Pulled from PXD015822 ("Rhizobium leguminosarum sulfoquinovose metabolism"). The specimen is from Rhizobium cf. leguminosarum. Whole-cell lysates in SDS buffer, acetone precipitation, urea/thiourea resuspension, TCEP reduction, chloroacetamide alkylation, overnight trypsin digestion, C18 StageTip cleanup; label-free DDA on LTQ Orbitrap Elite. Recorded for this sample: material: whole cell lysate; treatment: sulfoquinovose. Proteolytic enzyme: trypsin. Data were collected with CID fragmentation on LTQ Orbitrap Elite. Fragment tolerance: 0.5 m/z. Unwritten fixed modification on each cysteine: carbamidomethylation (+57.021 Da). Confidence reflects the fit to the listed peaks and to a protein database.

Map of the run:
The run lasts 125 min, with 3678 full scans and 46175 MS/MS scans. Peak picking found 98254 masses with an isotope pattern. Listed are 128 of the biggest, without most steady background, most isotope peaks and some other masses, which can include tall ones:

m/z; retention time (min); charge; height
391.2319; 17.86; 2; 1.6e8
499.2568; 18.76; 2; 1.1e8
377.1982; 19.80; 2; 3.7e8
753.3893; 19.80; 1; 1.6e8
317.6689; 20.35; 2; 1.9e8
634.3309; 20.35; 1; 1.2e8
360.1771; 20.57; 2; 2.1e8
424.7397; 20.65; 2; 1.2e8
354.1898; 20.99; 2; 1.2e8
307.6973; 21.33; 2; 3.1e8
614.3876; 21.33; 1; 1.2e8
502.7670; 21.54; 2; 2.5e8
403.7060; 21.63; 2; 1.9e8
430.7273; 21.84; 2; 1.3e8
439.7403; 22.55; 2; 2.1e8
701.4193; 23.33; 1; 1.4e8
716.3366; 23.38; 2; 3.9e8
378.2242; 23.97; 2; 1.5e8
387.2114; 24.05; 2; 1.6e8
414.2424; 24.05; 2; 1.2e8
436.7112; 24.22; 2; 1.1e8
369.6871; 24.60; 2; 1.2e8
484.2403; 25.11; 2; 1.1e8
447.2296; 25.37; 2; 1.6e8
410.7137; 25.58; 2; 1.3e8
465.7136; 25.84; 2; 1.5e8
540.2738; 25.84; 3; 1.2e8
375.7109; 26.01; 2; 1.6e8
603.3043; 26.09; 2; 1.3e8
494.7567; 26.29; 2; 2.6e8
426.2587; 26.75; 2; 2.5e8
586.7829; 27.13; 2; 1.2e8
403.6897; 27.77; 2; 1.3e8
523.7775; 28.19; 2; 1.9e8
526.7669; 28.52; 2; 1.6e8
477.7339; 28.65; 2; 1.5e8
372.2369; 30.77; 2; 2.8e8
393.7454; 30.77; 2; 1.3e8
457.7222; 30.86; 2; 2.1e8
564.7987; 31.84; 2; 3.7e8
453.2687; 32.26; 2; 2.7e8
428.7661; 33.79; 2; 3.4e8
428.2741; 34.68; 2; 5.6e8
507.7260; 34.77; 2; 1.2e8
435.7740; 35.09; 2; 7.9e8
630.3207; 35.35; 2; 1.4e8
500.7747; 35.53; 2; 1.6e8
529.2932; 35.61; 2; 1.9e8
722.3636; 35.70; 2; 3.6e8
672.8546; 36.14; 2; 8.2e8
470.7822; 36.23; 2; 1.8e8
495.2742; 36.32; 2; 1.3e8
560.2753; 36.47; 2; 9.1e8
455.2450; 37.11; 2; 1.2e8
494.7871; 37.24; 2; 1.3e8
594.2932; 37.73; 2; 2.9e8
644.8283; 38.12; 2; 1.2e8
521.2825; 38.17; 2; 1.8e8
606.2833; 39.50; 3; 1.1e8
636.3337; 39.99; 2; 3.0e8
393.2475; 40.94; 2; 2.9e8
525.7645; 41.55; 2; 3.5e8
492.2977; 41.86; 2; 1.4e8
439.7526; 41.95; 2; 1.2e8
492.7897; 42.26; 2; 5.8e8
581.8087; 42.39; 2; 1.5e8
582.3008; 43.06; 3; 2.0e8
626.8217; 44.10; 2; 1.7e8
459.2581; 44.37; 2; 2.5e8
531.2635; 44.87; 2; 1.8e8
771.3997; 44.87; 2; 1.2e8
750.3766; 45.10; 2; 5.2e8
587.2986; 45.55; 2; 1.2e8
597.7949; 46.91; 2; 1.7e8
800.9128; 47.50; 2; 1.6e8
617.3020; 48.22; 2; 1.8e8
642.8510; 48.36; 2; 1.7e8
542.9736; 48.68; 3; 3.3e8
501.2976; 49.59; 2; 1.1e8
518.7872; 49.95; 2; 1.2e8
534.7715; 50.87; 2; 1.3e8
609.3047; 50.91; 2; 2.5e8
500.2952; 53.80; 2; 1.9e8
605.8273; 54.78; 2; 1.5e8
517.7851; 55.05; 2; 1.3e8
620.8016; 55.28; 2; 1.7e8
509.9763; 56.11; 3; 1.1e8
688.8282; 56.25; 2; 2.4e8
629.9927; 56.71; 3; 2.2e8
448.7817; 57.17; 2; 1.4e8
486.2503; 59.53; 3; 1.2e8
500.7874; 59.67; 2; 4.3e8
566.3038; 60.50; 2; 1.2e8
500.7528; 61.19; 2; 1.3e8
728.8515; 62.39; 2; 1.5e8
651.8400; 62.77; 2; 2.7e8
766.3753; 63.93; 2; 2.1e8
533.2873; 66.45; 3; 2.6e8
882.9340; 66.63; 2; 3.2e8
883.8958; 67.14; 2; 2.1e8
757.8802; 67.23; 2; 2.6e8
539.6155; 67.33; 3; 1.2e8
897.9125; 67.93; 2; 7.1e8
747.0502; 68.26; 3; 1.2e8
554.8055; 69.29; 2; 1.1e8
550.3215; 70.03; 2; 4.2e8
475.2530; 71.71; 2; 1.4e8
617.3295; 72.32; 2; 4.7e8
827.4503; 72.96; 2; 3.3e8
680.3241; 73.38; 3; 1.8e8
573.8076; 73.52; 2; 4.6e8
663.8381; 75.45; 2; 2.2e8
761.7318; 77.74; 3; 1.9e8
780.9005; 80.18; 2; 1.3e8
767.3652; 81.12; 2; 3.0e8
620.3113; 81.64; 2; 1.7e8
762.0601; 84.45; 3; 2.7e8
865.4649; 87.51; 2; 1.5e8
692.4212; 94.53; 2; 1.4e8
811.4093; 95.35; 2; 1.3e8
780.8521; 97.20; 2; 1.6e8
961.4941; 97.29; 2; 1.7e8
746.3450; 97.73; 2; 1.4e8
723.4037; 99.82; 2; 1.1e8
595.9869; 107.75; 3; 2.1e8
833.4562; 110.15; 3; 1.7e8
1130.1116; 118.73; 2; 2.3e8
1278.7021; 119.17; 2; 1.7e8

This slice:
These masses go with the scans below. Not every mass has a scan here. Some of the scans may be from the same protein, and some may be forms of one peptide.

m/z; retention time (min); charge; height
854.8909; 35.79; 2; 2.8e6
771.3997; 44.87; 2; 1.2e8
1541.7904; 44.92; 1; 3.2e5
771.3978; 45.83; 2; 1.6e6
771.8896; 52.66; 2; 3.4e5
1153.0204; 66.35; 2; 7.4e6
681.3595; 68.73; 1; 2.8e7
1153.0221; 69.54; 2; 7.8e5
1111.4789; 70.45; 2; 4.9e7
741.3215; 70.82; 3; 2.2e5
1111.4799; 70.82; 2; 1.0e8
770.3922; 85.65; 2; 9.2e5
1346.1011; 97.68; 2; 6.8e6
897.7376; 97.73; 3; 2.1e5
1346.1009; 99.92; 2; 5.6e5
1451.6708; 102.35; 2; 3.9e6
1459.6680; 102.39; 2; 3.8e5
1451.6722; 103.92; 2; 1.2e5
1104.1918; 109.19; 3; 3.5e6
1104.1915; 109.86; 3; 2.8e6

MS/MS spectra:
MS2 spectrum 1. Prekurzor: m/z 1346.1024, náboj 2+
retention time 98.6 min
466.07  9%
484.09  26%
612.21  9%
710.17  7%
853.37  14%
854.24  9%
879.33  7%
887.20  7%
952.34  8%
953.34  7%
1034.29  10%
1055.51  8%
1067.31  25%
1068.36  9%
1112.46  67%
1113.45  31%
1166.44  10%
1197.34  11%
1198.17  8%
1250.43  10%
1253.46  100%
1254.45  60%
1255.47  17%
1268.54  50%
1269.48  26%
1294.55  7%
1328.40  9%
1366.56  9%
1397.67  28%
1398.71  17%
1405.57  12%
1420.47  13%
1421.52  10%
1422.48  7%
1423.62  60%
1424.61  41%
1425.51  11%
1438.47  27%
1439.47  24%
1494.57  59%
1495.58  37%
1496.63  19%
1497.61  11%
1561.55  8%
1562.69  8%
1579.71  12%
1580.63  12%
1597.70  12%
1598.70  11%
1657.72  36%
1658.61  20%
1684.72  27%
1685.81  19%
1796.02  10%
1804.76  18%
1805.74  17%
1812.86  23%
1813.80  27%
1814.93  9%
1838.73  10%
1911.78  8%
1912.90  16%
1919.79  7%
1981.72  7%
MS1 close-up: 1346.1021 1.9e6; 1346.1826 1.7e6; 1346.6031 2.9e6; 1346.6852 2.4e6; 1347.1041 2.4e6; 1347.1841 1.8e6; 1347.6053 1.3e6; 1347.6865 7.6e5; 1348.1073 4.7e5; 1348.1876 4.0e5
Interpretation: YQYETSDFYAGISVDELEDGVYK
Probability correct: 0.99
Peak labels: 466.07 (y4+), 710.17 (y6+), 887.20 (b7+), 952.34 (y8+), 1034.29 (b8+), 1067.31 (y9+), 1068.36 (y9+ M+1), 1166.44 (y10+), 1197.34 (b9+), 1198.17 (b9+ M+1), 1250.43 (b10-H2O+), 1253.46 (y11+), 1254.45 (y11+ M+1), 1268.54 (b10+), 1269.48 (b10+ M+1), 1366.56 (y12+), 1405.57 (y13-H2O+), 1420.47 (b12-H2O+), 1423.62 (y13+), 1424.61 (y13+ M+1), 1438.47 (b12+), 1439.47 (b12+ M+1), 1494.57 (y14+), 1495.58 (y14+ M+1), 1657.72 (y15+), 1658.61 (y15+ M+1), 1804.76 (y16+), 1805.74 (y16+ M+1), 1919.79 (y17+), 1981.72 (b17+)

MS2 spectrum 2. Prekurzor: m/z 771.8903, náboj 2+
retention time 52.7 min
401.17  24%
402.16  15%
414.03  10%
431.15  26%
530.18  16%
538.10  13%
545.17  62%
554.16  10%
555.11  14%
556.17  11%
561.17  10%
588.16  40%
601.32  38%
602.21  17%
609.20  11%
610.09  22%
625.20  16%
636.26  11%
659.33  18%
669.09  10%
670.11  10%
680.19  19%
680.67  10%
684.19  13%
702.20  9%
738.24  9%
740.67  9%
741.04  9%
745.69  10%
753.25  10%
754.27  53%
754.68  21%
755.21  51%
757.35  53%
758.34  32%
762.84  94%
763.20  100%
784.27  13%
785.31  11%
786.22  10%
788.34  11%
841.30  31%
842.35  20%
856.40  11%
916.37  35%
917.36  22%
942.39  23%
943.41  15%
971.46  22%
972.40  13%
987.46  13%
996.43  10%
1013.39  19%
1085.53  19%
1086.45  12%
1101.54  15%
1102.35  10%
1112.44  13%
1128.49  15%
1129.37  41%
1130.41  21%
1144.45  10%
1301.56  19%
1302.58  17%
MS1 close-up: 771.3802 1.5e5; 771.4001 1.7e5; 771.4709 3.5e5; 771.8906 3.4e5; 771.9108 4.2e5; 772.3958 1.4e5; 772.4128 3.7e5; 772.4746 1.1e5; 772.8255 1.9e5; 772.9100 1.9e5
Interpretation: AGEEANN[Deamidated]VGVAVGLGGK
Probability correct: 0.85
Lower-ranked matches: AGEEAN[Deamidated]NVGVAVGLGGK (confidence 0.05)
Peak labels (best match): 431.15 (y5+), 530.18 (y6+), 554.16 (b6-H2O+), 555.11 (b6-NH3+), 601.32 (y7+), 602.21 (y7+ M+1), 757.35 (y9+), 758.34 (y9+ M+1), 763.20 (precursor-H2O++), 856.40 (y10+), 942.39 (b10+), 943.41 (b10+ M+1), 971.46 (y11+), 972.40 (y11+ M+1), 996.43 (b11-NH3+), 1013.39 (b11+), 1085.53 (y12+), 1086.45 (y12+ M+1), 1112.44 (b12+)

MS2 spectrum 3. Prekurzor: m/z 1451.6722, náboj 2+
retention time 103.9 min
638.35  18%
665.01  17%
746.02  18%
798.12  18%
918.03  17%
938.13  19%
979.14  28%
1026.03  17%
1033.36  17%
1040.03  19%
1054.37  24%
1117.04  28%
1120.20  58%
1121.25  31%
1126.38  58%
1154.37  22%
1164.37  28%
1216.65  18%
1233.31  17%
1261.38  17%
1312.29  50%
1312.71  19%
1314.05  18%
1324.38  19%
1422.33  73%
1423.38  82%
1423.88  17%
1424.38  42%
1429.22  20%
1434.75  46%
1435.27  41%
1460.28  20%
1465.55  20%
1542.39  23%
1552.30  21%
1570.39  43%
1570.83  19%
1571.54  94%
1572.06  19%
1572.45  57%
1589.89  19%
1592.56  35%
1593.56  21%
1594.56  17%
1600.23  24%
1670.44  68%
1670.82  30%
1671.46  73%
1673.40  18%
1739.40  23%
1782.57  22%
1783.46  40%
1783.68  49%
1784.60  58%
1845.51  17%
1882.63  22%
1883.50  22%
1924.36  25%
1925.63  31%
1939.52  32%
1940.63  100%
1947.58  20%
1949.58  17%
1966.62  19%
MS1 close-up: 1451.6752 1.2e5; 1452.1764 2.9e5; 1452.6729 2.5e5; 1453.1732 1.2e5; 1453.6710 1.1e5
Interpretation: SDTEYGPLTGVIVMQFNADNATDQTSK
Probability correct: 0.60
Peak labels: 979.14 (y9+), 1120.20 (b11+), 1121.25 (b11+ M+1), 1164.37 (y11+), 1233.31 (b12+), 1570.39 (y14+), 1782.57 (y16+)

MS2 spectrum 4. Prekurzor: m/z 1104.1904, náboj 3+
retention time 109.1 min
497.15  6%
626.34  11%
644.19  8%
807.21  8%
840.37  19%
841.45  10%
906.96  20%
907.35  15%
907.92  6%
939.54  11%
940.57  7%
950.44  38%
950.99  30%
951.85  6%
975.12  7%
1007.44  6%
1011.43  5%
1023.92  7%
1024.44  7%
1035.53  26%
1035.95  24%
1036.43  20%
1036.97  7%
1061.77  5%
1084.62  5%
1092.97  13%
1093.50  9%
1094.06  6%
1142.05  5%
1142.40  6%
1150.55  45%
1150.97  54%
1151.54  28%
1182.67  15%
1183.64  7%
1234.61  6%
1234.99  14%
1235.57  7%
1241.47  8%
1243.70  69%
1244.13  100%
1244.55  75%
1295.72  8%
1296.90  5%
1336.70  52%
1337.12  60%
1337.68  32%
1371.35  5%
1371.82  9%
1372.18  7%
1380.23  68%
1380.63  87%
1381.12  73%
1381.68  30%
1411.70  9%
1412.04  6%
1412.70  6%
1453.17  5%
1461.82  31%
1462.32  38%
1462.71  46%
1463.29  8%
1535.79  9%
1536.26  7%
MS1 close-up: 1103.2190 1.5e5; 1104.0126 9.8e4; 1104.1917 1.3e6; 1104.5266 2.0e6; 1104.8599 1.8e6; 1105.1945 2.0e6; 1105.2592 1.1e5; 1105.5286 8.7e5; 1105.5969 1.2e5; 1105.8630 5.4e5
Interpretation: AGLFYSWWDDGLSGETDDIGSVVTLHNSIR
Probability correct: 0.50
Lower-ranked matches: AGLFYSWWDDGLSGETDDIGSVVTLHNSLR (confidence 0.50)
Peak labels (best match): 626.34 (y5+), 840.37 (y7+), 841.45 (y7+ M+1), 906.96 (y17++), 939.54 (y8+), 940.57 (y8+ M+1), 950.44 (y18++), 1011.43 (b8+), 1023.92 (y27+++), 1035.53 (y20++), 1061.77 (y28+++), 1092.97 (y21++), 1150.97 (y22++), 1182.67 (y11+), 1183.64 (y11+ M+1), 1234.61 (y23-H2O++), 1241.47 (b10+), 1243.70 (y23++), 1295.72 (y12+), 1296.90 (y12+ M+1), 1337.12 (y24++), 1380.63 (y25++), 1411.70 (b12+ or b26++), 1461.82 (y26++)

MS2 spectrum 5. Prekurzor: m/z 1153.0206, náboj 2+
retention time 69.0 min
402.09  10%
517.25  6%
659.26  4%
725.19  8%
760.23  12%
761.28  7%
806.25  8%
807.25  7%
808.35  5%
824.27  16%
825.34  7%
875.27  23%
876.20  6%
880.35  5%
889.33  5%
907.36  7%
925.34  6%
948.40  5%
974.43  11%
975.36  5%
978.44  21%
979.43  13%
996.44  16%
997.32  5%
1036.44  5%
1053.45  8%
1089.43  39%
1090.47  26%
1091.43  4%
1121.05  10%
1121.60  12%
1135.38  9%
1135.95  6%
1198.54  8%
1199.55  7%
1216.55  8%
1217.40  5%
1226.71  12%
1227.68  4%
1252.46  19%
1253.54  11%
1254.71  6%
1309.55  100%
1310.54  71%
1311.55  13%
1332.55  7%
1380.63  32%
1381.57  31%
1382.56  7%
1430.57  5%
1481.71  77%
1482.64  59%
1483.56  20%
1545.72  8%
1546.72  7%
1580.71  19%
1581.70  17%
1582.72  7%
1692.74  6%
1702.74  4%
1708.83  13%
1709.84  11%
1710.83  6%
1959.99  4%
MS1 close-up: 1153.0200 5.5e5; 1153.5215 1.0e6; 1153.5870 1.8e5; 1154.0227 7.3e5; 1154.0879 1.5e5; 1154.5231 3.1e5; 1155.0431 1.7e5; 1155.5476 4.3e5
Interpretation: AGAFSYQVTAGYDVDNEDGAVR
Probability correct: 0.99
Peak labels: 402.09 (y4+), 517.25 (y5+), 725.19 (b7+), 760.23 (y7+), 761.28 (y7+ M+1), 806.25 (b8-H2O+), 824.27 (b8+), 825.34 (b8+ M+1), 875.27 (y8+), 876.20 (y8+ M+1), 907.36 (b9-H2O+), 925.34 (b9+), 974.43 (y9+), 975.36 (y9+ M+1), 978.44 (b10-H2O+), 996.44 (b10+), 997.32 (b10+ M+1), 1036.44 (b11-NH3+), 1053.45 (b11+), 1089.43 (y10+), 1090.47 (y10+ M+1), 1198.54 (b12-H2O+), 1216.55 (b12+), 1217.40 (b12+ M+1), 1252.46 (y11+), 1253.54 (y11+ M+1), 1309.55 (y12+), 1310.54 (y12+ M+1), 1380.63 (y13+), 1381.57 (y13+ M+1), 1430.57 (b14+), 1481.71 (y14+), 1482.64 (y14+ M+1), 1545.72 (b15+), 1546.72 (b15+ M+1), 1580.71 (y15+), 1581.70 (y15+ M+1), 1708.83 (y16+), 1709.84 (y16+ M+1)

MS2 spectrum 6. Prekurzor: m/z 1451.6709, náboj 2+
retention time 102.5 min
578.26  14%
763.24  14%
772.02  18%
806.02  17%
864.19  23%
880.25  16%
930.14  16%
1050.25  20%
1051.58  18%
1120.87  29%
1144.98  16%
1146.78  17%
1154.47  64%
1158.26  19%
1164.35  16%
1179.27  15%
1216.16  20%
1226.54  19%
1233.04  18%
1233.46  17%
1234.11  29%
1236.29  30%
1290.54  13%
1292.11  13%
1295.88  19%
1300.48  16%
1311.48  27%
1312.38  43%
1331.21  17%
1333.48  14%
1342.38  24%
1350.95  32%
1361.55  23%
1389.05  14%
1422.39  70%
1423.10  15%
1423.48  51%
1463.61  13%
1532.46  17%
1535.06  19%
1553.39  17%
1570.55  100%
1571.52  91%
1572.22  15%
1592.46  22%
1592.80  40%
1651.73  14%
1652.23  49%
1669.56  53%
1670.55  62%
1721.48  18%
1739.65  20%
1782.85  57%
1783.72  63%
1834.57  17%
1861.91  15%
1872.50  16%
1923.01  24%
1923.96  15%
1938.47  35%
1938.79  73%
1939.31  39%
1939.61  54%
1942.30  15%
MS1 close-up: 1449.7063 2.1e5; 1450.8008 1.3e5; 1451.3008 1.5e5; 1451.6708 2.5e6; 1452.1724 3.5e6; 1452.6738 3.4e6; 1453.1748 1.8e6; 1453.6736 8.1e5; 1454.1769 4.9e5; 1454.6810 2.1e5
Interpretation: SDTEYGPLTGVIVMQFNADNATDQTSK
Probability correct: 0.99
Peak labels: 578.26 (y5+), 864.19 (y8+), 1050.25 (y10+), 1154.47 (y22++), 1164.35 (y11+), 1233.46 (b12+), 1311.48 (y12+), 1350.95 (y25++), 1463.61 (b14+), 1570.55 (y14+), 1571.52 (y14+ M+1), 1669.56 (y15+), 1670.55 (y15+ M+1), 1782.85 (y16+), 1783.72 (y16+ M+1), 1938.79 (y18+)

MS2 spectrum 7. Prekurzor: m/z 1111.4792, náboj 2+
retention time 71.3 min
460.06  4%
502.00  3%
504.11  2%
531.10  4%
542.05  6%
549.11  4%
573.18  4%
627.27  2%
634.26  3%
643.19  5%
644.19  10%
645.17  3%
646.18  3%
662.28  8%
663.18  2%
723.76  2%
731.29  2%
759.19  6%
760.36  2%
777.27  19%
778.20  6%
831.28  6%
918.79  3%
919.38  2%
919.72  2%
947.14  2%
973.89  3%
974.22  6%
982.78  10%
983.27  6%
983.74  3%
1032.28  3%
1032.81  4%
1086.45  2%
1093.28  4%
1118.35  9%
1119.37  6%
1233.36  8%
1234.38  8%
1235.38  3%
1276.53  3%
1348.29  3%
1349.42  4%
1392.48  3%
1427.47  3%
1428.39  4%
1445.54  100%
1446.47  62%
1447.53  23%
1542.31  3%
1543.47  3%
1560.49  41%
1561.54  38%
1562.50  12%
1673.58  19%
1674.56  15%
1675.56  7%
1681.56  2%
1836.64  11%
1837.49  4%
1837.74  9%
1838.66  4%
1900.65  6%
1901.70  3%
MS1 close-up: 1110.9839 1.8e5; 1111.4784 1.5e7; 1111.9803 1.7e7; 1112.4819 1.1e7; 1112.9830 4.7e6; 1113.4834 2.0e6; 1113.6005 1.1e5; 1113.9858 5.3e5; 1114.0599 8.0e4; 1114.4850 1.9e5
Interpretation: ASVQYLDPDDGDDSTTGYFR
Probability correct: 0.85
Lower-ranked matches: ASVQYLDPDDGDDTTSGYFR (confidence 0.05)
Peak labels (best match): 531.10 (b5-H2O+), 542.05 (y4+), 549.11 (b5+), 634.26 (a6+), 643.19 (y5+), 644.19 (b6-H2O+), 662.28 (b6+), 663.18 (b6+ M+1), 759.19 (b7-H2O+), 777.27 (b7+), 778.20 (b7+ M+1), 831.28 (y7+), 918.79 (y16++), 982.78 (y17++), 1032.28 (y18++), 1086.45 (b10-H2O+), 1118.35 (y10+), 1119.37 (y10+ M+1), 1233.36 (y11+), 1276.53 (b12+), 1348.29 (y12+), 1427.47 (y13-H2O+), 1428.39 (y13-NH3+), 1445.54 (y13+), 1446.47 (y13+ M+1), 1560.49 (y14+), 1561.54 (y14+ M+1), 1673.58 (y15+), 1674.56 (y15+ M+1), 1836.64 (y16+), 1837.49 (y16+ M+1), 1900.65 (b18+), 1901.70 (b18+ M+1)

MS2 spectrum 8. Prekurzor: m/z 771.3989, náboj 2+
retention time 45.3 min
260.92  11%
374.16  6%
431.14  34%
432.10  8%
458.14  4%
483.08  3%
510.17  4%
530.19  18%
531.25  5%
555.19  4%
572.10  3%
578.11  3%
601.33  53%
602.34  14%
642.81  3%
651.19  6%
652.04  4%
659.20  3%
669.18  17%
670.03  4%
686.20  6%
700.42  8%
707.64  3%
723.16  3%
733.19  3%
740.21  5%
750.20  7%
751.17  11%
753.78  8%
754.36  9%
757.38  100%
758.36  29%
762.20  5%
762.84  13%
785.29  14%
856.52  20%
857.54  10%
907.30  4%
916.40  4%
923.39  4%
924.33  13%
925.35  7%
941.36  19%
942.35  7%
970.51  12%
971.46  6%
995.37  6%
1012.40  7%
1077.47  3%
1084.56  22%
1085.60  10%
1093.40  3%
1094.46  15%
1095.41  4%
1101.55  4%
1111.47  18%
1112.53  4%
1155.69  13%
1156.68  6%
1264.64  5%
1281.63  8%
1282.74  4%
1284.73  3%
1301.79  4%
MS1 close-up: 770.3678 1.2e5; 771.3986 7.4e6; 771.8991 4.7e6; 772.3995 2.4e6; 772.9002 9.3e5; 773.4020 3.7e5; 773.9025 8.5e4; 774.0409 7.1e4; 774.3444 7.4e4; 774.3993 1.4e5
Compared with scan 2, this peptide measures about 0.98 Da lighter. Recurring here: scan 2's y5+, y6+, y7+, y9+ and y10+.
Interpretation: AGEEANNVGVAVGLGGK
Probability correct: 0.99
Peak labels: 260.92 (y3+), 374.16 (y4+), 431.14 (y5+), 432.10 (y5+ M+1), 458.14 (b5+), 530.19 (y6+), 531.25 (y6+ M+1), 555.19 (b6-NH3+), 572.10 (b6+), 601.33 (y7+), 602.34 (y7+ M+1), 642.81 (y14++), 669.18 (b7-NH3+), 670.03 (b7-NH3+ M+1), 686.20 (b7+), 700.42 (y8+), 757.38 (y9+), 758.36 (y9+ M+1), 785.29 (b8+), 856.52 (y10+), 857.54 (y10+ M+1), 923.39 (b10-H2O+), 924.33 (b10-NH3+), 925.35 (b10-NH3+ M+1), 941.36 (b10+), 942.35 (b10+ M+1), 970.51 (y11+), 971.46 (y11+ M+1), 995.37 (b11-NH3+), 1012.40 (b11+), 1084.56 (y12+), 1085.60 (y12+ M+1), 1093.40 (b12-H2O+), 1094.46 (b12-NH3+), 1095.41 (b12-NH3+ M+1), 1111.47 (b12+), 1112.53 (b12+ M+1), 1155.69 (y13+), 1156.68 (y13+ M+1), 1264.64 (b14-NH3+), 1281.63 (b14+), 1282.74 (b14+ M+1), 1284.73 (y14+)

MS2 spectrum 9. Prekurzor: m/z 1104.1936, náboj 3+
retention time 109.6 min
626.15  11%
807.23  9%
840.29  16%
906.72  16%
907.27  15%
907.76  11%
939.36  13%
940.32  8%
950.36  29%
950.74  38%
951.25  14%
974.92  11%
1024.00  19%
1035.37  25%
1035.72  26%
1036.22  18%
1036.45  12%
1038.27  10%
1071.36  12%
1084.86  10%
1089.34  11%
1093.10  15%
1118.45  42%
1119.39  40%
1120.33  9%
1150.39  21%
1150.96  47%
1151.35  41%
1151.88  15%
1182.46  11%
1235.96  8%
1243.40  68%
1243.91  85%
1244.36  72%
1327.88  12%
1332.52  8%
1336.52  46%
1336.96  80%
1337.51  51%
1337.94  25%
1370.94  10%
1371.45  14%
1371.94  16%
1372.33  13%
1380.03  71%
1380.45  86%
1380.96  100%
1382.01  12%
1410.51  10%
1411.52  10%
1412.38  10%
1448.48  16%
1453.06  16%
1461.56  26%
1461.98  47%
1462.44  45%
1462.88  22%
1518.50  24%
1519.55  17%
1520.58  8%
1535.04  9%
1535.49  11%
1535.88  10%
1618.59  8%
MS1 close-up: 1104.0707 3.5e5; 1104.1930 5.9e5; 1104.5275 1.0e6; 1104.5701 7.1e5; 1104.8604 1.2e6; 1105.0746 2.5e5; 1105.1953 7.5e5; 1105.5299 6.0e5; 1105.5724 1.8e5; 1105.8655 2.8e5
Interpretation: AGLFYSWWDDGLSGETDDIGSVVTLHNSIR
Probability correct: 0.50
Lower-ranked matches: AGLFYSWWDDGLSGETDDIGSVVTLHNSLR (confidence 0.50)
Peak labels (best match): 626.15 (y5+), 840.29 (y7+), 907.27 (y17++), 939.36 (y8+), 940.32 (y8+ M+1), 950.74 (y18++ or b17++), 974.92 (y26+++), 1024.00 (y27+++), 1035.72 (y20++), 1093.10 (y21++), 1150.96 (y22++), 1182.46 (y11+), 1235.96 (b23++), 1243.91 (y23++), 1336.96 (y24++), 1380.45 (y25++), 1461.98 (y26++), 1535.49 (y27++)

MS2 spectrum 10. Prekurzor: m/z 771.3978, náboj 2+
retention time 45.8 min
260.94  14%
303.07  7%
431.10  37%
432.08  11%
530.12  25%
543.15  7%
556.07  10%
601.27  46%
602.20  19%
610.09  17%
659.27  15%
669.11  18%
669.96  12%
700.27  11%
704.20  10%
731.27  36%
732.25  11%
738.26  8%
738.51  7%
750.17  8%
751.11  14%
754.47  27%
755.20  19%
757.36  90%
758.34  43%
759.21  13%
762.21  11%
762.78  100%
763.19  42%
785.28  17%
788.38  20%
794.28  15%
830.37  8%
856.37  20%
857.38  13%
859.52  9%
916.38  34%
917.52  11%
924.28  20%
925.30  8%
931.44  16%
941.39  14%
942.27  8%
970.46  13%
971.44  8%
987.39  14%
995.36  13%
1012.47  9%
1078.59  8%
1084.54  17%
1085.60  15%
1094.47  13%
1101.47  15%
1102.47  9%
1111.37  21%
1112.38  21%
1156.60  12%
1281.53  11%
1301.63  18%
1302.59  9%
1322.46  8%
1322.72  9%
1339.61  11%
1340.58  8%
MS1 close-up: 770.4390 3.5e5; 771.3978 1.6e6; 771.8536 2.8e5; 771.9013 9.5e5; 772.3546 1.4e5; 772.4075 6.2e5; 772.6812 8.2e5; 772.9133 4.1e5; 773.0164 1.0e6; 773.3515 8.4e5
Same precursor as scan 8. Recurring here: scan 8's y5+, y6+, y7+, y8+, y9+, y10+, y11+ and y12+.
Interpretation: AGEEANNVGVAVGLGGK
Probability correct: 0.99
Peak labels: 260.94 (y3+), 431.10 (y5+), 432.08 (y5+ M+1), 530.12 (y6+), 543.15 (y12++), 601.27 (y7+), 602.20 (y7+ M+1), 669.11 (b7-NH3+), 700.27 (y8+), 757.36 (y9+), 758.34 (y9+ M+1), 762.21 (precursor-H2O++), 763.19 (precursor-NH3++), 785.28 (b8+), 856.37 (y10+), 857.38 (y10+ M+1), 924.28 (b10-NH3+), 925.30 (b10-NH3+ M+1), 941.39 (b10+), 942.27 (b10+ M+1), 970.46 (y11+), 971.44 (y11+ M+1), 995.36 (b11-NH3+), 1012.47 (b11+), 1084.54 (y12+), 1094.47 (b12-NH3+), 1111.37 (b12+), 1281.53 (b14+)

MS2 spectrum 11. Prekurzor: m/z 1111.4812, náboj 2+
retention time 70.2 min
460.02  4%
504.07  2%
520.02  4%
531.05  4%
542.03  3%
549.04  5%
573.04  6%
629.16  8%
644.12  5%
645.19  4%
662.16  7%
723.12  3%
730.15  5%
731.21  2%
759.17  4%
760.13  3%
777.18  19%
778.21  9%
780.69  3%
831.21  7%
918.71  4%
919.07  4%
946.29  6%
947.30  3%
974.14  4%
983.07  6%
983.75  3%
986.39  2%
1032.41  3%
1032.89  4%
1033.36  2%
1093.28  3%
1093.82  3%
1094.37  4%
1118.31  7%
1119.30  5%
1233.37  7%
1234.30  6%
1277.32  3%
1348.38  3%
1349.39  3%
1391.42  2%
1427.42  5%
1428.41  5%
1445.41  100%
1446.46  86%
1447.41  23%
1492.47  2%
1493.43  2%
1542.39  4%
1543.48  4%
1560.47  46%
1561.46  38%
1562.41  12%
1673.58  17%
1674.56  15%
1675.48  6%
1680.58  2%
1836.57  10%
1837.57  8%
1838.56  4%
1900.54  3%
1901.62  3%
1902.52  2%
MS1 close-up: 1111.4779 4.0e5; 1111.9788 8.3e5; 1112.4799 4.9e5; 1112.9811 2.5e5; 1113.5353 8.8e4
Interpretation: ASVQYLDPDDGDDTTSGYFR
Probability correct: 0.98
Peak labels: 531.05 (b5-H2O+), 542.03 (y4+), 549.04 (b5+), 629.16 (y5+), 644.12 (b6-H2O+), 662.16 (b6+), 723.12 (y13++), 730.15 (y6+), 731.21 (y6+ M+1), 759.17 (b7-H2O+), 777.18 (b7+), 778.21 (b7+ M+1), 780.69 (y14++), 831.21 (y7+), 918.71 (y16++), 946.29 (y8+), 947.30 (y8+ M+1), 1032.41 (y18++), 1118.31 (y10+), 1119.30 (y10+ M+1), 1233.37 (y11+), 1234.30 (y11+ M+1), 1348.38 (y12+), 1349.39 (y12+ M+1), 1391.42 (b13+), 1427.42 (y13-H2O+), 1445.41 (y13+), 1446.46 (y13+ M+1), 1492.47 (b14+), 1493.43 (b14+ M+1), 1542.39 (y14-H2O+), 1560.47 (y14+), 1561.46 (y14+ M+1), 1673.58 (y15+), 1674.56 (y15+ M+1), 1680.58 (b16+), 1836.57 (y16+), 1837.57 (y16+ M+1), 1900.54 (b18+), 1901.62 (b18+ M+1)

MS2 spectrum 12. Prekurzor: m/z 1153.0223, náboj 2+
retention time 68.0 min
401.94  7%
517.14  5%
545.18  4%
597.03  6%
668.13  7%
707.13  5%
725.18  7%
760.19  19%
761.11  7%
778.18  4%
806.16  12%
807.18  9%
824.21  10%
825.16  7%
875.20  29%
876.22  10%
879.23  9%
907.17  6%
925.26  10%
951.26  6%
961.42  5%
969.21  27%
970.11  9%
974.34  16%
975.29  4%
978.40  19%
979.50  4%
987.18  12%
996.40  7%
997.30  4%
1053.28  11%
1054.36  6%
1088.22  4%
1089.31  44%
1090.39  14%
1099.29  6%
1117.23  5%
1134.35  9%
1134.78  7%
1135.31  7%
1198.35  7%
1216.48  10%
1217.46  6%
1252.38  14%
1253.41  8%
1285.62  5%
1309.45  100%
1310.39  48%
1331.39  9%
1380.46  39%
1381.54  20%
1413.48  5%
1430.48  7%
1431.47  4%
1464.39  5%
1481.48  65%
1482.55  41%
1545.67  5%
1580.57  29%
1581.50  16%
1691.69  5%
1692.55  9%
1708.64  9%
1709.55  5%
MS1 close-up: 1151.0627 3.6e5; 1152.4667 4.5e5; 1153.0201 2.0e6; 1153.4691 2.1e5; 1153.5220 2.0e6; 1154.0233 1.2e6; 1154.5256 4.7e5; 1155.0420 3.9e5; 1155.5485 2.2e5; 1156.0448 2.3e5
The same precursor as scan 5. Recurring here: scan 5's y9+, y10+, y11+, y12+, y13+, y14+, y15+ and y16+.
Interpretation: AGAFSYQVTAGYDVDNEDGAVR
Probability correct: 0.99
Peak labels: 517.14 (y5+), 597.03 (b6+), 707.13 (b7-H2O+), 725.18 (b7+), 760.19 (y7+), 761.11 (y7+ M+1), 806.16 (b8-H2O+), 824.21 (b8+), 875.20 (y8+), 876.22 (y8+ M+1), 907.17 (b9-H2O+), 925.26 (b9+), 974.34 (y9+), 975.29 (y9+ M+1), 978.40 (b10-H2O+), 979.50 (b10-H2O+ M+1), 996.40 (b10+), 997.30 (b10+ M+1), 1053.28 (b11+ or y19++), 1089.31 (y10+), 1090.39 (y10+ M+1), 1198.35 (b12-H2O+), 1216.48 (b12+), 1217.46 (b12+ M+1), 1252.38 (y11+), 1253.41 (y11+ M+1), 1309.45 (y12+), 1310.39 (y12+ M+1), 1331.39 (b13+), 1380.46 (y13+), 1381.54 (y13+ M+1), 1413.48 (b14-NH3+), 1430.48 (b14+), 1431.47 (b14+ M+1), 1464.39 (y14-NH3+), 1481.48 (y14+), 1482.55 (y14+ M+1), 1545.67 (b15+), 1580.57 (y15+), 1581.50 (y15+ M+1), 1691.69 (y16-NH3+), 1708.64 (y16+), 1709.55 (y16+ M+1)

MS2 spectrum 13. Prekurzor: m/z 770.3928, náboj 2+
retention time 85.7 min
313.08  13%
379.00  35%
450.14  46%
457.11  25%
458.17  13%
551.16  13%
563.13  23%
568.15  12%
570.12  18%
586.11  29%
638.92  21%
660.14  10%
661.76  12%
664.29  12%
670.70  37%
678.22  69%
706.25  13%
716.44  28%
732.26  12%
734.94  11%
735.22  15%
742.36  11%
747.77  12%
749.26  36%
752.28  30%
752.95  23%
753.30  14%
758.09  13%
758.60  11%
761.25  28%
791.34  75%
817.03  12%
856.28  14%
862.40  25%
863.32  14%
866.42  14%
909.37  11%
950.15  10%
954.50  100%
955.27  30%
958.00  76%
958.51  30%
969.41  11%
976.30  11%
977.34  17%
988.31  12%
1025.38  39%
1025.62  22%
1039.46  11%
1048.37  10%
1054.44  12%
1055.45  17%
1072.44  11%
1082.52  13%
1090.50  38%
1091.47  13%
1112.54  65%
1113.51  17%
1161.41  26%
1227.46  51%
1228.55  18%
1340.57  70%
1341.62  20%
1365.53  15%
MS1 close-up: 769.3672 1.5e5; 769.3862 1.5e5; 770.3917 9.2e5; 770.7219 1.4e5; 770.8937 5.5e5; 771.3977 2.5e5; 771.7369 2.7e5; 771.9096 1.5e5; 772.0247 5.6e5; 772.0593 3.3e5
Interpretation: AQLDSAYLDIAGFR
Probability correct: 0.50
Lower-ranked matches: AQLDSAYIDIAGFR (confidence 0.50)
Peak labels (best match): 313.08 (b3+), 379.00 (y3+), 450.14 (y4+), 563.13 (y5+), 568.15 (b6-H2O+), 586.11 (b6+), 670.70 (y12++), 678.22 (y6+), 732.26 (b7-NH3+), 734.94 (y13++), 749.26 (b7+), 761.25 (precursor-H2O++), 791.34 (y7+), 862.40 (b8+), 863.32 (b8+ M+1), 954.50 (y8+), 977.34 (b9+), 1025.38 (y9+), 1072.44 (b10-H2O+), 1090.50 (b10+), 1091.47 (b10+ M+1), 1112.54 (y10+), 1113.51 (y10+ M+1), 1161.41 (b11+), 1227.46 (y11+), 1228.55 (y11+ M+1), 1340.57 (y12+), 1341.62 (y12+ M+1), 1365.53 (b13+)

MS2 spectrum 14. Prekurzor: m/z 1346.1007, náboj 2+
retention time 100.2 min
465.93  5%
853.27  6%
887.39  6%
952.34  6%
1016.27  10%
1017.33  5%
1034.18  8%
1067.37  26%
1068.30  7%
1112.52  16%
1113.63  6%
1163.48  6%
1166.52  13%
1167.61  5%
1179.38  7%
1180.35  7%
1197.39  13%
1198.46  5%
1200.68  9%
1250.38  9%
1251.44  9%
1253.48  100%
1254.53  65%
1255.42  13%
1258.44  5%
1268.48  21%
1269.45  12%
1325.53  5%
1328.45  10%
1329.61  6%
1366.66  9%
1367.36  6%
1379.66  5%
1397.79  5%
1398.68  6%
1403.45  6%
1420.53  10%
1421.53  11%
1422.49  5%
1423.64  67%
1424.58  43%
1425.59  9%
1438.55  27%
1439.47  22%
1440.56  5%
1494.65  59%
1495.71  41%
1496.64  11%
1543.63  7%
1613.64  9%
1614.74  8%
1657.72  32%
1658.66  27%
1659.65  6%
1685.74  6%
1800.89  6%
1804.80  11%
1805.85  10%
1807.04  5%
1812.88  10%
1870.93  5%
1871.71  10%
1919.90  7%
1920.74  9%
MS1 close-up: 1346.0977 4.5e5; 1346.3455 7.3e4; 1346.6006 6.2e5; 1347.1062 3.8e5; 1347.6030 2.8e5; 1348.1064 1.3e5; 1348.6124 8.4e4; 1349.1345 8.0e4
The same precursor as scan 1, but 2 min later. Recurring here: scan 1's y10+, y11+, y12+, y13+, y14+, y15+, y16+ and y17+.
Interpretation: YQYETSDFYAGISVDELEDGVYK
Probability correct: 0.99
Peak labels: 887.39 (b7+), 952.34 (y8+), 1016.27 (b8-H2O+), 1034.18 (b8+), 1067.37 (y9+), 1068.30 (y9+ M+1), 1166.52 (y10+), 1167.61 (y10+ M+1), 1179.38 (b9-H2O+), 1180.35 (b9-NH3+), 1197.39 (b9+), 1198.46 (b9+ M+1), 1200.68 (y21++), 1250.38 (b10-H2O+), 1251.44 (b10-NH3+), 1253.48 (y11+), 1254.53 (y11+ M+1), 1268.48 (b10+), 1269.45 (b10+ M+1), 1325.53 (b11+), 1366.66 (y12+), 1420.53 (b12-H2O+), 1421.53 (b12-NH3+), 1422.49 (b12-NH3+ M+1), 1423.64 (y13+), 1424.58 (y13+ M+1), 1438.55 (b12+), 1439.47 (b12+ M+1), 1494.65 (y14+), 1495.71 (y14+ M+1), 1657.72 (y15+), 1658.66 (y15+ M+1), 1804.80 (y16+), 1805.85 (y16+ M+1), 1919.90 (y17+), 1920.74 (y17+ M+1)

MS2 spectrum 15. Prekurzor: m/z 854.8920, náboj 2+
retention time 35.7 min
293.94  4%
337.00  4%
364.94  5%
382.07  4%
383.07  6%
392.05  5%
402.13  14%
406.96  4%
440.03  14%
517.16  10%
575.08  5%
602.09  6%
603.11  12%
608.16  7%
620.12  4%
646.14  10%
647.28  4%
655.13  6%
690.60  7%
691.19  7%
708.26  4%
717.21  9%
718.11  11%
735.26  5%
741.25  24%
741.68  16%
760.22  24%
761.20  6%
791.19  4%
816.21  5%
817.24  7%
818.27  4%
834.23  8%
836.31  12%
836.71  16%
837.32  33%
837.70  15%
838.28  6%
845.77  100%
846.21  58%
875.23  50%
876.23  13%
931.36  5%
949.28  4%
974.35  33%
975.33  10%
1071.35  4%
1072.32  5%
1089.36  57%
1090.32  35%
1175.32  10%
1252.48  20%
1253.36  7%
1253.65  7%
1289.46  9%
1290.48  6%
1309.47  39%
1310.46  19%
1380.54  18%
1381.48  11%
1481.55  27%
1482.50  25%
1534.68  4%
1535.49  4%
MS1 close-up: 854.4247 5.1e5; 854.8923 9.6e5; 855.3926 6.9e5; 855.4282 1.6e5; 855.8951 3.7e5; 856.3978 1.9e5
Against scan 5, this peptide measures about 596.26 Da lighter. Recurring here: scan 5's y7+, y8+, y9+, y10+, y11+, y12+, y13+ and y14+. Shifted by that mass: scan 5's b12+ to 620.12 (b6+ here), b14+ to 834.23 (b8+ here), b15+ to 949.28 (b9+ here).
Interpretation: QVTAGYDVDNEDGAVR
Probability correct: 0.99
Peak labels: 382.07 (b4-H2O+), 383.07 (b4-NH3+), 402.13 (y4+), 440.03 (b5-NH3+), 517.16 (y5+), 602.09 (b6-H2O+), 603.11 (b6-NH3+), 620.12 (b6+), 646.14 (y6+), 647.28 (y6+ M+1), 655.13 (y12++), 717.21 (b7-H2O+), 718.11 (b7-NH3+), 735.26 (b7+), 741.25 (y14++), 760.22 (y7+), 761.20 (y7+ M+1), 816.21 (b8-H2O+), 817.24 (b8-NH3+), 818.27 (b8-NH3+ M+1), 834.23 (b8+), 845.77 (precursor-H2O++), 875.23 (y8+), 876.23 (y8+ M+1), 931.36 (b9-H2O+), 949.28 (b9+), 974.35 (y9+), 975.33 (y9+ M+1), 1071.35 (y10-H2O+), 1072.32 (y10-NH3+), 1089.36 (y10+), 1090.32 (y10+ M+1), 1175.32 (b11-NH3+), 1252.48 (y11+), 1253.36 (y11+ M+1), 1289.46 (b12-H2O+), 1309.47 (y12+), 1310.46 (y12+ M+1), 1380.54 (y13+), 1381.48 (y13+ M+1), 1481.55 (y14+), 1482.50 (y14+ M+1), 1534.68 (b15+), 1535.49 (b15+ M+1)

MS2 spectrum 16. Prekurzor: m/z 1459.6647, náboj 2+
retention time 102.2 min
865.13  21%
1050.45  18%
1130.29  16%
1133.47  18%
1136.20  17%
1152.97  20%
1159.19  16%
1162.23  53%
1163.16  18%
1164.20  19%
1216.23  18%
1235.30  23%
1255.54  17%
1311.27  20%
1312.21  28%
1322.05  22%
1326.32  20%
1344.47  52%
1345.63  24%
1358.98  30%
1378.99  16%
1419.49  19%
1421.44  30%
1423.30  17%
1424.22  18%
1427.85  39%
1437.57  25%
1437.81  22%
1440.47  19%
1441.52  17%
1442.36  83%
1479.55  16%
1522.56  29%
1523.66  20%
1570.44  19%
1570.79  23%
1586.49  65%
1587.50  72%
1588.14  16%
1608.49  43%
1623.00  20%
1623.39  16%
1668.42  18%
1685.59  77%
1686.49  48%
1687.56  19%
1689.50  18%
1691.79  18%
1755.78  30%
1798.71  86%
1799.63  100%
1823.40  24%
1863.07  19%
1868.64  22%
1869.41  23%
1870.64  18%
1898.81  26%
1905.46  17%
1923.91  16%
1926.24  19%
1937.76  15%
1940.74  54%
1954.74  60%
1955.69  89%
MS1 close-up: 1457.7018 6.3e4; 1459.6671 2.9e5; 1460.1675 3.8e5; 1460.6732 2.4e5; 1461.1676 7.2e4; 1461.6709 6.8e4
Compared with scan 6, this peptide measures about 15.99 Da heavier. The peaks in common include scan 6's y10+, y11+ and y12+. Moved by the same mass: that scan's b14+ to 1479.55, y14+ to 1586.49, y15+ to 1685.59, y16+ to 1798.71, y18+ to 1954.74.
Interpretation: SDTEYGPLTGVIVM[Oxidation]QFNADNATDQTSK
Probability correct: 0.90
Peak labels: 1050.45 (y10+), 1133.47 (y21++), 1162.23 (y22++), 1164.20 (y11+), 1311.27 (y12+), 1479.55 (b14+), 1586.49 (y14+), 1587.50 (y14+ M+1), 1685.59 (y15+), 1686.49 (y15+ M+1), 1798.71 (y16+), 1799.63 (y16+ M+1), 1868.64 (b17+), 1937.76 (y18-NH3+), 1954.74 (y18+), 1955.69 (y18+ M+1)

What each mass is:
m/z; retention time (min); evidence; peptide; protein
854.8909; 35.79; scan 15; QVTAGYDVDNEDGAVR; a variant or close relative of Porin (A0A7Y2R9J2)
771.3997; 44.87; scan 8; AGEEANNVGVAVGLGGK; a variant or close relative of Porin (A0A7Y2R9J2)
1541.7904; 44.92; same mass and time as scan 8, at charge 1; AGEEANNVGVAVGLGGK; a variant or close relative of Porin (A0A7Y2R9J2)
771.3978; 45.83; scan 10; AGEEANNVGVAVGLGGK; a variant or close relative of Porin (A0A7Y2R9J2)
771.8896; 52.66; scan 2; AGEEANN[Deamidated]VGVAVGLGGK (site uncertain); a variant or close relative of Porin (A0A7Y2R9J2)
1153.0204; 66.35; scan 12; AGAFSYQVTAGYDVDNEDGAVR; a variant or close relative of Porin (A0A7Y2R9J2)
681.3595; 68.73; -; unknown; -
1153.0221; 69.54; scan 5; AGAFSYQVTAGYDVDNEDGAVR; a variant or close relative of Porin (A0A7Y2R9J2)
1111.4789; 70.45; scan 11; ASVQYLDPDDGDDTTSGYFR; a variant or close relative of Porin (A0A7Y2R9J2)
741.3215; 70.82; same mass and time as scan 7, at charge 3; ASVQYLDPDDGDDSTTGYFR; Porin (A0A7Y2R9J2)
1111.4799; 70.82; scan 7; ASVQYLDPDDGDDSTTGYFR; Porin (A0A7Y2R9J2)
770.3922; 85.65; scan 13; AQLDSAYLDIAGFR (I or L uncertain); a variant or close relative of Porin (A0A7Y2R9J2)
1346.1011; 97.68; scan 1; YQYETSDFYAGISVDELEDGVYK; a variant or close relative of Porin (A0A7Y2R9J2)
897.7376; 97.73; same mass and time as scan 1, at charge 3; YQYETSDFYAGISVDELEDGVYK; a variant or close relative of Porin (A0A7Y2R9J2)
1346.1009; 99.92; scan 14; YQYETSDFYAGISVDELEDGVYK; a variant or close relative of Porin (A0A7Y2R9J2)
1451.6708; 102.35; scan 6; SDTEYGPLTGVIVMQFNADNATDQTSK; a variant or close relative of Porin (A0A7Y2R9J2)
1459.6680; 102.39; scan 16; SDTEYGPLTGVIVM[Oxidation]QFNADNATDQTSK; a variant or close relative of Porin (A0A7Y2R9J2)
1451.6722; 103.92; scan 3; SDTEYGPLTGVIVMQFNADNATDQTSK (uncertain); a variant or close relative of Porin (A0A7Y2R9J2), if the peptide is right
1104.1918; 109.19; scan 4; AGLFYSWWDDGLSGETDDIGSVVTLHNSIR (I or L uncertain); a variant or close relative of Porin (A0A7Y2R9J2)
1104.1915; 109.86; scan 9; AGLFYSWWDDGLSGETDDIGSVVTLHNSIR (I or L uncertain); a variant or close relative of Porin (A0A7Y2R9J2)

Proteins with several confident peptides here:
- Scans 1, 2, 4, 5, 6, 7, 8, 9, 10, 11, 12, 13, 14, 15 and 16: 9 peptides of Porin (HLI17_25835, A0A7Y2R9J2, Rhizobium laguerreae) or of its close relatives. Scan 3 may belong here too.